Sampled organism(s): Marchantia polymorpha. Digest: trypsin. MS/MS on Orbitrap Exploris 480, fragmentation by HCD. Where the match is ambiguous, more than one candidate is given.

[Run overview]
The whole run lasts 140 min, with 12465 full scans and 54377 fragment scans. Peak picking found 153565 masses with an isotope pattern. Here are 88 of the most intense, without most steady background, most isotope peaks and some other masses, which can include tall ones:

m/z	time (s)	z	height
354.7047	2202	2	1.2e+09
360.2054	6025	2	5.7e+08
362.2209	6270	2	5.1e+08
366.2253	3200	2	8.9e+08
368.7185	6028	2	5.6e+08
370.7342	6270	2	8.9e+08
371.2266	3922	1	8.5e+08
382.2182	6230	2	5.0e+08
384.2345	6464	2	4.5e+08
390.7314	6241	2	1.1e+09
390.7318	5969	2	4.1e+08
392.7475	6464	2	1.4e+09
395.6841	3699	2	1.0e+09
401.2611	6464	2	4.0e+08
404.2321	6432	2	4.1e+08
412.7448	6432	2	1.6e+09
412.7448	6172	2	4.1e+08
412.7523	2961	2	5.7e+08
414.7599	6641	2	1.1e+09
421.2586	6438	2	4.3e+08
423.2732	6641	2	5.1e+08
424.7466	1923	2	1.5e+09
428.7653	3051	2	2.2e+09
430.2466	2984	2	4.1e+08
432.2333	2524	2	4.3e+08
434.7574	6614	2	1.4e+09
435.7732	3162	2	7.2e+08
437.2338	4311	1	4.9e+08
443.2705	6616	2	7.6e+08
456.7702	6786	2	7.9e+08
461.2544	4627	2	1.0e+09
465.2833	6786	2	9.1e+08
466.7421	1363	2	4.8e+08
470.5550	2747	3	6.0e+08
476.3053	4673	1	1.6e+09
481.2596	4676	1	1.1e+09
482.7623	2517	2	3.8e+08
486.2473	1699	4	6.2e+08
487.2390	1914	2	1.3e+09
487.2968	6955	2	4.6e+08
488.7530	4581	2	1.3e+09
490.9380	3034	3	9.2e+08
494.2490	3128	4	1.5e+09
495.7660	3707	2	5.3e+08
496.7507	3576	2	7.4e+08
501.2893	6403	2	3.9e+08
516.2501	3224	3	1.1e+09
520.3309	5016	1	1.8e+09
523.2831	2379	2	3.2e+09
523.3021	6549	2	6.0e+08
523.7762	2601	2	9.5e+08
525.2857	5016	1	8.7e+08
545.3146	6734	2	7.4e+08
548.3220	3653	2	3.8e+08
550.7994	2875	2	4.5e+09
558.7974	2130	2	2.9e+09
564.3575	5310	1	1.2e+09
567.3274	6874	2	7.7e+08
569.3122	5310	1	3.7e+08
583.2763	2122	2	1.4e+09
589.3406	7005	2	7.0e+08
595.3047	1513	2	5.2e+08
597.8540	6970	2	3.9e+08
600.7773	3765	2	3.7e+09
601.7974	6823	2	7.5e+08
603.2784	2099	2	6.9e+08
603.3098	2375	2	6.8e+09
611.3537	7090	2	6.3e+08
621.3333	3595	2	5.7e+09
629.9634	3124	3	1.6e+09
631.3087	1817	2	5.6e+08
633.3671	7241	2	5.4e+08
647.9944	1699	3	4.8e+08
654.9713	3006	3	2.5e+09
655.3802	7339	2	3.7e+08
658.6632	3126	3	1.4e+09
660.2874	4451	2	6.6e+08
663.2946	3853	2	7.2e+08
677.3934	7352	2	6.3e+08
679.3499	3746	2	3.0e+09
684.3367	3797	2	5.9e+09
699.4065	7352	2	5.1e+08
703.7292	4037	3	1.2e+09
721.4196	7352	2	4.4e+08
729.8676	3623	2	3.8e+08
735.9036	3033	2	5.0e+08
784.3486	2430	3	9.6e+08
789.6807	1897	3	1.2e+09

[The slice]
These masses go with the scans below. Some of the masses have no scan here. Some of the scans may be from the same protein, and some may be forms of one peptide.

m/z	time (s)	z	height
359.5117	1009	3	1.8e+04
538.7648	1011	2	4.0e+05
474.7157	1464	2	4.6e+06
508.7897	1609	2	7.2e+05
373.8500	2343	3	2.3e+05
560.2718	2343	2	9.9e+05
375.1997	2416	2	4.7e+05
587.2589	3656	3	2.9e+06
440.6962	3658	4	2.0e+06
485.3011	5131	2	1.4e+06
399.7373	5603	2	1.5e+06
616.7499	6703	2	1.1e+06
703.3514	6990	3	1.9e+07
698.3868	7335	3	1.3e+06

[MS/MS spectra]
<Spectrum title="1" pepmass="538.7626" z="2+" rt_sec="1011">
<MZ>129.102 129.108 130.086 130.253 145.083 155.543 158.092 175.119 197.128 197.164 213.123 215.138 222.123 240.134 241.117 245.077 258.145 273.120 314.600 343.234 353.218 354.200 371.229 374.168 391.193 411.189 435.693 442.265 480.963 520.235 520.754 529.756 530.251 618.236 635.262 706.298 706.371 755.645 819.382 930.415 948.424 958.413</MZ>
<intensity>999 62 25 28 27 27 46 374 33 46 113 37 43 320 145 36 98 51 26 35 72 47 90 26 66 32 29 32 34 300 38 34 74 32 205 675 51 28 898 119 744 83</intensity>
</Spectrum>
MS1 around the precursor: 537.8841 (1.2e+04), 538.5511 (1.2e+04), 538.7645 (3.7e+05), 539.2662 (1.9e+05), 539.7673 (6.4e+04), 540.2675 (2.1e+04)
Fragment annotation: y1 (175.119), y3 (391.193), y4 (520.235), y5 (635.262), y6 (706.298), y7 (819.382), y8 (948.424), b2 (258.145), b3 (371.229), b4 (442.265), y1-NH3 (158.092), y2-NH3 (273.120), y3-NH3 (374.168), y5-NH3 (618.236), y8-H2O (930.415), b2-H2O (240.134), b2-NH3 (241.117), b3-H2O (353.218), b3-NH3 (354.200), b4-NH3²⁺ (213.123), a3 (343.234), precursor-H2O²⁺ (529.756), precursor-NH3²⁺ (530.251), internal-DE (245.077)
Shortlist:
* KEIADETDR (very high)
Protein: Uncharacterized protein (Mp_1g11000, A0AAF6ANV0)

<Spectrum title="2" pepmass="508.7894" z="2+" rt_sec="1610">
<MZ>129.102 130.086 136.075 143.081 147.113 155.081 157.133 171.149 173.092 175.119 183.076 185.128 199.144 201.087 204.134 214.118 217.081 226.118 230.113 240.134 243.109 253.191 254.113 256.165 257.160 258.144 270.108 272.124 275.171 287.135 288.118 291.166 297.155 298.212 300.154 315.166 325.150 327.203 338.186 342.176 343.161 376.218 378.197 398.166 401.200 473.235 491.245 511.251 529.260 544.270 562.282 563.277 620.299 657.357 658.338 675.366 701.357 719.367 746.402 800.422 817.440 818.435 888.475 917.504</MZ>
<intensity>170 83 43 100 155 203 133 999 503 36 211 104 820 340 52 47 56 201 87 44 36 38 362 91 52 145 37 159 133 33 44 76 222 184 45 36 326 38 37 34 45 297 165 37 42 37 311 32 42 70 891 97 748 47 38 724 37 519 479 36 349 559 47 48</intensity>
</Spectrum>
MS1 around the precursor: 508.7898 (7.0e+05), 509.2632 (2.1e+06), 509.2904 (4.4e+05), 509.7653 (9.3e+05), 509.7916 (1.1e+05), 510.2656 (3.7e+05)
Fragment annotation: y1 (147.113), y2 (204.134), y3 (291.166), y4 (378.197), y6 (563.277), y7 (620.299), y8 (719.367), y9 (818.435), y10 (917.504), b2 (199.144), b3 (298.212), y1-H2O (129.102), y1-NH3 (130.086), y8-H2O (701.357), y9-H2O (800.422), a2 (171.149), internal-VGG (214.118), internal-GGQ (243.109), internal-VVG (256.165), internal-VGGQ (342.176)
Shortlist:
* VVVVGGQSSGK (very high)
Protein: Uncharacterized protein (Mp_1g11000, A0AAF6ANV0)

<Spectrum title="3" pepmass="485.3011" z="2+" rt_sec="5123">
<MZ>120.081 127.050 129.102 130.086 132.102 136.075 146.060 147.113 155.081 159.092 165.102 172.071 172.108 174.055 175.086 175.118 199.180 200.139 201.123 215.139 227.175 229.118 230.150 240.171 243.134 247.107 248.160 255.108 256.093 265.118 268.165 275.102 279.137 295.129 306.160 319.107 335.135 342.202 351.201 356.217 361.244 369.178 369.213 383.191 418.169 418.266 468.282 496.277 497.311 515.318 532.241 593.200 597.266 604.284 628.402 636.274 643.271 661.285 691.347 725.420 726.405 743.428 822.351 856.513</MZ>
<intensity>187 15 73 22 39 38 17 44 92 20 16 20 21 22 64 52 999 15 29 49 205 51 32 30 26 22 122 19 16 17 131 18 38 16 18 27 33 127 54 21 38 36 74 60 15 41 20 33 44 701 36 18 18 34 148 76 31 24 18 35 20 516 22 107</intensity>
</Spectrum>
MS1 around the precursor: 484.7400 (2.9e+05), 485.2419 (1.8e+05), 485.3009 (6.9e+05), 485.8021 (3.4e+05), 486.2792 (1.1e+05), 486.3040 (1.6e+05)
Fragment annotation: y1 (147.113), y2 (248.160), y3 (361.244), y4 (418.266), y5 (515.318), y6 (628.402), y7 (743.428), y8 (856.513), b2 (227.175), b3 (342.202), y1-H2O (129.102), y1-NH3 (130.086), y2-H2O (230.150), y4-NH3²⁺ (201.123), y5-H2O (497.311), y7-H2O (725.420), y7-NH3 (726.405), a2 (199.180), internal-PG (155.081), internal-LT (215.139), internal-ID (229.118), internal-LPG (268.165), internal-PGLT (369.213), internal-DLPG (383.191)
Shortlist:
* LIDLPGLTK (very high)
Protein: Uncharacterized protein (Mp_1g11000, A0AAF6ANV0)

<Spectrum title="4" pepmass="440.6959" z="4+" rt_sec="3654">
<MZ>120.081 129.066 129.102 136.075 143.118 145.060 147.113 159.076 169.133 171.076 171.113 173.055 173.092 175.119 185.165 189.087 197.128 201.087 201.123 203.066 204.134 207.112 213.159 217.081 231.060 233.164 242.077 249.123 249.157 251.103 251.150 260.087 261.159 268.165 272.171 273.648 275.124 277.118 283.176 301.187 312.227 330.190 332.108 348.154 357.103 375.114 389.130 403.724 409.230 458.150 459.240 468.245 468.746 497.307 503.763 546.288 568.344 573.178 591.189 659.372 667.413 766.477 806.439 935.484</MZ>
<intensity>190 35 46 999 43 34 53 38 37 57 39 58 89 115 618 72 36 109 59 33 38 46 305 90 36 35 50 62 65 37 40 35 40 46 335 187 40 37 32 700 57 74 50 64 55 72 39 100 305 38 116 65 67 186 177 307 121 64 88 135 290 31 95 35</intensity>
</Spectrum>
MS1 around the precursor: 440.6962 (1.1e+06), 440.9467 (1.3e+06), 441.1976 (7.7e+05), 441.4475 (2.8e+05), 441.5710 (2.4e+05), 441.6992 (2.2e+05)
Fragment annotation: y1 (175.119), y2 (272.171), y3 (409.230), y4 (546.288), y4²⁺ (273.648), y5 (659.372), y5²⁺ (330.190), y6 (806.439), y6²⁺ (403.724), y7 (935.484), y7²⁺ (468.245), y8²⁺ (503.763), b2 (217.081), b3 (332.108), b4 (389.130), b6 (591.189), y7-H2O²⁺ (459.240), b5-H2O (458.150), b6-H2O (573.178), a2 (189.087), internal-GS (145.060), internal-DG (173.055), internal-AE-CO (173.092), internal-AE (201.087), internal-SD (203.066), internal-DD (231.060), internal-FL-CO (233.164), internal-DGS-H2O (242.077), internal-EF-CO (249.123), internal-LH (251.150), internal-DGS (260.087), internal-FL (261.159), internal-HH (275.124), internal-EF (277.118), internal-AEF (348.154), internal-DDGS (375.114), immonium F (120.081), immonium Y (136.075), y7²⁺ M+1 (468.746)
Shortlist:
* TDDGSDYAEFLHHPR (very high)
Protein: Uncharacterized protein (Mp_1g11000, A0AAF6ANV0)

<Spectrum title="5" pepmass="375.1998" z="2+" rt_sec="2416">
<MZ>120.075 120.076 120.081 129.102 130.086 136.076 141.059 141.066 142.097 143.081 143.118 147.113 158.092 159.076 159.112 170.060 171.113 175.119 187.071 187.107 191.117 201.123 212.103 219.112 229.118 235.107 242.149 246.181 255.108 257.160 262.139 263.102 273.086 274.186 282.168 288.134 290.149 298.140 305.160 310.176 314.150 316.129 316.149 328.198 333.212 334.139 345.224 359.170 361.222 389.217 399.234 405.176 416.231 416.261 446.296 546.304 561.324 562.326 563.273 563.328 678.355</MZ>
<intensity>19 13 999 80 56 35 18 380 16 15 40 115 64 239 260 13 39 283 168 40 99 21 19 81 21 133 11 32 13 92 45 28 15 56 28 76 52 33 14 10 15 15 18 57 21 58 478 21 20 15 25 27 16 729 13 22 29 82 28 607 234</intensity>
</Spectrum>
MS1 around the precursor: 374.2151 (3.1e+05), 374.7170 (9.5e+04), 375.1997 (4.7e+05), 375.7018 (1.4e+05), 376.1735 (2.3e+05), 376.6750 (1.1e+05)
Fragment annotation: y1 (175.119), y2 (274.186), y3 (345.224), y4 (416.261), y5 (563.328), y5²⁺ (282.168), y6 (678.355), b2 (187.071), b3 (334.139), b4 (405.176), y1-NH3 (158.092), y2-NH3 (257.160), y3-NH3 (328.198), y4-NH3 (399.234), y5-NH3 (546.304), b3-H2O (316.129), a2 (159.076), internal-AA (143.081), internal-AV-CO (143.118), internal-AV (171.113), internal-FA-CO (191.117), internal-FA (219.112), internal-DF-CO (235.107), internal-AAV (242.149), internal-DF (263.102), internal-FAA (290.149), internal-FAAV (389.217), immonium F (120.081)
Shortlist:
* ADFAAVR (very high)
Protein: Uncharacterized protein (Mp_1g11000, A0AAF6ANV0)

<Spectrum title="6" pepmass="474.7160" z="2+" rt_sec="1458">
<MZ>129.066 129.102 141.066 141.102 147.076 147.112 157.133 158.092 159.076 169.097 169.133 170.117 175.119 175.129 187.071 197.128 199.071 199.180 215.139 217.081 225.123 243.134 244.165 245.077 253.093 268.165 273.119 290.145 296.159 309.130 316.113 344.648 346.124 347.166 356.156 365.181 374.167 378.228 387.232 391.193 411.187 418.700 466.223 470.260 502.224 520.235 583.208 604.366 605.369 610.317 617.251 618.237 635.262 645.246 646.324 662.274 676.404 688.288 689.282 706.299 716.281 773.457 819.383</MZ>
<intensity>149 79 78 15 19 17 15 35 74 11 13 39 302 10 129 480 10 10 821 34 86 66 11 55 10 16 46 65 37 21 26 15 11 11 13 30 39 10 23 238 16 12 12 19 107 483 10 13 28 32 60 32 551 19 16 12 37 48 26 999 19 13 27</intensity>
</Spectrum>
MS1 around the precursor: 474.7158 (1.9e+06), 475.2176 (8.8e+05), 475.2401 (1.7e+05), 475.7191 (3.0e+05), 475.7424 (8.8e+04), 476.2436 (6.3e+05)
Compared with scan 1, the neutral mass is about 128.09 Da lighter. Recurring here: that scan's y1, y3, y4, y5, y6 and y7. Moved by the same mass: that scan's b3 to 243.134 (b2 here).
Fragment annotation: y1 (175.119), y2 (290.145), y3 (391.193), y4 (520.235), y5 (635.262), y6 (706.299), y7 (819.383), b2 (243.134), y1-NH3 (158.092), y2-NH3 (273.119), y3-NH3 (374.167), y4-H2O (502.224), y5-H2O (617.251), y5-NH3 (618.237), y5-H2O²⁺ (309.130), y6-H2O (688.288), y6-H2O²⁺ (344.648), b2-H2O (225.123), b3-H2O (296.159), b4-H2O (411.187), a2 (215.139), internal-AD-CO (159.076), internal-AD (187.071), internal-TD-H2O (199.071), internal-TD (217.081), internal-DE (245.077), internal-ADE (316.113), internal-DET (346.124)
Shortlist:
* EIADETDR (very high)
Protein: Uncharacterized protein (Mp_1g11000, A0AAF6ANV0)

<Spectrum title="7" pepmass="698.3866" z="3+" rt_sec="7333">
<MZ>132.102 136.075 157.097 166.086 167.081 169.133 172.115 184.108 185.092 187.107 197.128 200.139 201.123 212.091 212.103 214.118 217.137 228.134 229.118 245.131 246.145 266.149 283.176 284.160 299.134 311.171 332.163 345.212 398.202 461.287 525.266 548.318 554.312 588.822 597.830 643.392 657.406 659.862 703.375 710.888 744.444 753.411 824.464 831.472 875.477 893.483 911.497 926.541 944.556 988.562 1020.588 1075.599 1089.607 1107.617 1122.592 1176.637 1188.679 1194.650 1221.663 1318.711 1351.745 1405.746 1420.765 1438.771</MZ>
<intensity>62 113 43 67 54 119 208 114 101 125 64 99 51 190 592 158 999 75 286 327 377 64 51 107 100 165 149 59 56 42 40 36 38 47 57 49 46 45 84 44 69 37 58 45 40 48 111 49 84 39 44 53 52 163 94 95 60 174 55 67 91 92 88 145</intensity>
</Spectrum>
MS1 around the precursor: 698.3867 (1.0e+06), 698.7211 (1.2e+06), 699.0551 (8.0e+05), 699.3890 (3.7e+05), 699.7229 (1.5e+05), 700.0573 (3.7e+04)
Fragment annotation: y1 (132.102), y2 (246.145), y3 (345.212), b2 (245.131), b3 (332.163), b8 (875.477), b9 (988.562), b10 (1075.599), b11 (1188.679), b12 (1351.745), b13 (1438.771), y2-H2O (228.134), y2-NH3 (229.118), y15-NH3²⁺ (824.464), b13-H2O (1420.765), b13-H2O²⁺ (710.888), a2 (217.137), internal-SP-CO (157.097), internal-SP-H2O (167.081), internal-PV-CO (169.133), internal-PN-CO (184.108), internal-SP (185.092), internal-PV (197.128), internal-IS (201.123), internal-PN (212.103), internal-NV (214.118), internal-SPV-H2O (266.149), internal-SPV (284.160), internal-SPN (299.134), internal-PNV (311.171), internal-SPNV (398.202), internal-PIHL (461.287), internal-PIHLS (548.318), internal-PVPIHL (657.406), immonium Y (136.075)
Shortlist:
* MISPVPIHLSIYSPNVVNL (very high)
Protein: Uncharacterized protein (Mp_1g11000, A0AAF6ANV0)

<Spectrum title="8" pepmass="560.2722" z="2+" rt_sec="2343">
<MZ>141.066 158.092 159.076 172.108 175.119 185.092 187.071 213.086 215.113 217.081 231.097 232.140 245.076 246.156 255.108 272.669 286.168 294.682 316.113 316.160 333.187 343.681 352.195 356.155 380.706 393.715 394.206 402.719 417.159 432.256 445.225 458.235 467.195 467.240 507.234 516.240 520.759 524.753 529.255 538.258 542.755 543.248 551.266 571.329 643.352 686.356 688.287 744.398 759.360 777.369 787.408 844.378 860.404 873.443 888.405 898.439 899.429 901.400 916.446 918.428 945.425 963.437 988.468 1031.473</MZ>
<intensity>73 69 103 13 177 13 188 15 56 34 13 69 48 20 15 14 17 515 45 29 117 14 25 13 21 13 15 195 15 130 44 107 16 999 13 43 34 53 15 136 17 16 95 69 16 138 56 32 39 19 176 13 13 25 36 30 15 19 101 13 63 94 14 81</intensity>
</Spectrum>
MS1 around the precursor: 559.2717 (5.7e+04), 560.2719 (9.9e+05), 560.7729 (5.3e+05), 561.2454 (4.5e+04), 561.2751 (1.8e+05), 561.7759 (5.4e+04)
Fragment annotation: y1 (175.119), y2 (232.140), y3 (333.187), y4 (432.256), y5²⁺ (294.682), y6²⁺ (352.195), y7²⁺ (402.719), y8²⁺ (467.240), y9²⁺ (524.753), b2 (187.071), b3 (316.113), b4 (417.159), b6 (688.287), b8 (888.405), b9 (945.425), y1-NH3 (158.092), y2-NH3 (215.113), y3-NH3 (316.160), y5-NH3 (571.329), y5-NH3²⁺ (286.168), y6-NH3 (686.356), y6-NH3²⁺ (343.681), y7-NH3 (787.408), y7-H2O²⁺ (393.715), y7-NH3²⁺ (394.206), y8-NH3 (916.446), y8-H2O²⁺ (458.235), y9-NH3 (1031.473), y9-NH3²⁺ (516.240), a2 (159.076), a8 (860.404), precursor-H2O²⁺ (551.266), internal-ET-H2O (213.086), internal-TD (217.081), internal-ET (231.097), internal-DE (245.076)
Shortlist:
* ADETDRVTGR (very high)
Protein: Uncharacterized protein (Mp_1g11000, A0AAF6ANV0)

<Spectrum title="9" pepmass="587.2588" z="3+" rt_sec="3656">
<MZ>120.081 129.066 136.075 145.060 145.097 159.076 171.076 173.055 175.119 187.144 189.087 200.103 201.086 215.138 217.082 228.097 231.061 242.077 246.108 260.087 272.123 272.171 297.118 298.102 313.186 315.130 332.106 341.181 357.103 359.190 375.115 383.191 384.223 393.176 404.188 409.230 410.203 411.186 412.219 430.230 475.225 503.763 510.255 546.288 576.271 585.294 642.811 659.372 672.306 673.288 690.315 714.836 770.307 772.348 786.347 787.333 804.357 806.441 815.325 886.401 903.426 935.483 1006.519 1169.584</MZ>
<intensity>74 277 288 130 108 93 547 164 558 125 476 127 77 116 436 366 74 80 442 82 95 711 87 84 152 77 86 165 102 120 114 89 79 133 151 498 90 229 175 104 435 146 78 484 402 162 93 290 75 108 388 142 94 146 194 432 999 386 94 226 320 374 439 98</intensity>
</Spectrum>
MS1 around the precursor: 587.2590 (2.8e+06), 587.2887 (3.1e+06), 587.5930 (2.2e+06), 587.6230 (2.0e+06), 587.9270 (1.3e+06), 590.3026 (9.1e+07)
The same neutral mass as scan 4, at another charge and at about the same time. The peaks in common include scan 4's y1, y2, y3, y4, y5, y6, y7 and y8²⁺.
Fragment annotation: y1 (175.119), y2 (272.171), y3 (409.230), y4 (546.288), y5 (659.372), y6 (806.441), y7 (935.483), y8 (1006.519), y8²⁺ (503.763), y9 (1169.584), y9²⁺ (585.294), y10²⁺ (642.811), y12²⁺ (714.836), y13²⁺ (772.348), b2 (217.082), b3 (332.106), a2 (189.087), internal-GS (145.060), internal-DG (173.055), internal-AE (201.086), internal-DD (231.061), internal-DGS-H2O (242.077), internal-DGS (260.087), internal-DDGS (375.115), immonium F (120.081), immonium Y (136.075)
Shortlist:
* TDDGSDYAEFLHHPR (very high)
Protein: Uncharacterized protein (Mp_1g11000, A0AAF6ANV0)

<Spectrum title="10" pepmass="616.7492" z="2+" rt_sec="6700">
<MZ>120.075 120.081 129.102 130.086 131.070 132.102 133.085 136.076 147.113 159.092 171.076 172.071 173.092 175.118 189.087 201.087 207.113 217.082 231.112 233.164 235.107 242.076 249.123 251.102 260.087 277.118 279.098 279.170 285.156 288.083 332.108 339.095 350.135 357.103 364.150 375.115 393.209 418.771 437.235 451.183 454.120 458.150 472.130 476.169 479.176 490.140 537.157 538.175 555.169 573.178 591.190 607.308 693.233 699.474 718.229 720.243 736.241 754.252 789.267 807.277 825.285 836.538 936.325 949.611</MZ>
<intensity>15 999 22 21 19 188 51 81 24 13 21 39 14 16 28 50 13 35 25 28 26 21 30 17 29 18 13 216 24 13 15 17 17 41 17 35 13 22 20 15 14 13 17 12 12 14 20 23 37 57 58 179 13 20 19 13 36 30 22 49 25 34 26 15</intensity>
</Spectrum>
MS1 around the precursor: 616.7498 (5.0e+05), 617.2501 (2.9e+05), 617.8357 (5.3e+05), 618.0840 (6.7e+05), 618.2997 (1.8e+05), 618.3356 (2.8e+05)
Compared with scan 4, the neutral mass is about 527.27 Da lighter. Shared peaks include that scan's b2, b3 and b6. Shifted by that mass: scan 4's y5 to 132.102 (y1 here), y6 to 279.170 (y2 here).
Fragment annotation: y1 (132.102), y2 (279.170), b2 (217.082), b3 (332.108), b6 (591.190), b7 (754.252), b8 (825.285), b5-H2O (458.150), b6-H2O (573.178), b7-H2O (736.241), b8-H2O (807.277), b9-H2O (936.325), a2 (189.087), internal-AE-CO (173.092), internal-AE (201.087), internal-YA-CO (207.113), internal-YA (235.107), internal-DGS-H2O (242.076), internal-EF-CO (249.123), internal-DY-CO (251.102), internal-DGS (260.087), internal-EF (277.118), internal-DY (279.098), internal-DDG (288.083), internal-DYA (350.135), internal-YAE (364.150), internal-DDGS (375.115), internal-DYAE (479.176), immonium F (120.081), immonium Y (136.076)
Shortlist:
* TDDGSDYAEFL (very high)
Protein: Uncharacterized protein (Mp_1g11000, A0AAF6ANV0)

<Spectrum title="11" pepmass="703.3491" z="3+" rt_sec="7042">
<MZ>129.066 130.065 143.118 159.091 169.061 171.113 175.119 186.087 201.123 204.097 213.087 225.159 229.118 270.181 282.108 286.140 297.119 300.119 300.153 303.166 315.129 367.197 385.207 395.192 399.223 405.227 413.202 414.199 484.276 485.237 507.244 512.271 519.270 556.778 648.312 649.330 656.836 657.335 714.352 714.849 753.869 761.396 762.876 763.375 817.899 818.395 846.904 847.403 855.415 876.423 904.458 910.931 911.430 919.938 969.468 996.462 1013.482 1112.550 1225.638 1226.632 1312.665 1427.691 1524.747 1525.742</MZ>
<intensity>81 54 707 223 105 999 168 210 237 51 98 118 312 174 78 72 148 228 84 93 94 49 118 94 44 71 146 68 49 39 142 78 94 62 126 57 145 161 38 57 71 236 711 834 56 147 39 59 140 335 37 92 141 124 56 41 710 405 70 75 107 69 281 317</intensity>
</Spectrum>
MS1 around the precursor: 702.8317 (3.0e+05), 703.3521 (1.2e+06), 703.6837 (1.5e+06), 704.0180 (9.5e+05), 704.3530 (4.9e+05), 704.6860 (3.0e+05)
Fragment annotation: y1 (175.119), y3 (405.227), y4 (519.270), y5 (648.312), y6 (761.396), y7 (876.423), y8 (1013.482), y8²⁺ (507.244), y9 (1112.550), y9²⁺ (556.778), y10 (1225.638), y11 (1312.665), y11²⁺ (656.836), y12 (1427.691), y12²⁺ (714.352), y13 (1524.747), y13²⁺ (762.876), y15²⁺ (855.415), y16²⁺ (919.938), y17²⁺ (969.468), b2 (171.113), b3 (270.181), b4 (399.223), y8-NH3 (996.462), y13-H2O²⁺ (753.869), y14-H2O²⁺ (817.899), y14-NH3²⁺ (818.395), y15-NH3²⁺ (846.904), y16-H2O²⁺ (910.931), y16-NH3²⁺ (911.430), a2 (143.118), internal-GQ (186.087), internal-SI (201.123), internal-PD (213.087), internal-VE (229.118), internal-PDS-H2O (282.108), internal-VEG (286.140), internal-EGQ-H2O (297.119), internal-PDS (300.119), internal-AVE (300.153), internal-EGQ (315.129), internal-PDSI (413.202), internal-VEGQ (414.199), internal-PDSIV (512.271), internal-PDSIVH (649.330), y11²⁺ M+1 (657.335), y12²⁺ M+1 (714.849), y13²⁺ M+1 (763.375), y15-NH3²⁺ M+1 (847.403), y10 M+1 (1226.632), y13 M+1 (1525.742)
Shortlist:
* VAVEGQPDSIVHDIENMVR (very high)
Protein: Uncharacterized protein (Mp_1g11000, A0AAF6ANV0)

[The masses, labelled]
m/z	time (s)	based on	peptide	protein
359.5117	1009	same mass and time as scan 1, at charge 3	KEIADETDR	Uncharacterized protein (A0AAF6ANV0)
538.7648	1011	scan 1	KEIADETDR	Uncharacterized protein (A0AAF6ANV0)
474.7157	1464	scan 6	EIADETDR	Uncharacterized protein (A0AAF6ANV0)
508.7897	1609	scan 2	VVVVGGQSSGK	Uncharacterized protein (A0AAF6ANV0)
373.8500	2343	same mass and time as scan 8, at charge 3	ADETDRVTGR	Uncharacterized protein (A0AAF6ANV0)
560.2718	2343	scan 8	ADETDRVTGR	Uncharacterized protein (A0AAF6ANV0)
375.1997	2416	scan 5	ADFAAVR	Uncharacterized protein (A0AAF6ANV0)
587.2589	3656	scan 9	TDDGSDYAEFLHHPR	Uncharacterized protein (A0AAF6ANV0)
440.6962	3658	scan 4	TDDGSDYAEFLHHPR	Uncharacterized protein (A0AAF6ANV0)
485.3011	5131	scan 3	LIDLPGLTK	Uncharacterized protein (A0AAF6ANV0)
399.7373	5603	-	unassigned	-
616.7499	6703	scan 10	TDDGSDYAEFL	Uncharacterized protein (A0AAF6ANV0)
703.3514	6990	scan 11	VAVEGQPDSIVHDIENMVR	Uncharacterized protein (A0AAF6ANV0)
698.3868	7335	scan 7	MISPVPIHLSIYSPNVVNL	Uncharacterized protein (A0AAF6ANV0)

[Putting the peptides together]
- Scans 1, 2, 3, 4, 5, 6, 7, 8, 9, 10 and 11: 10 peptides of Uncharacterized protein (Mp_1g11000, A0AAF6ANV0). These scans cover residues 37-47, 79-93, 97-116, 119-137 and 139-166 of its 711 residues.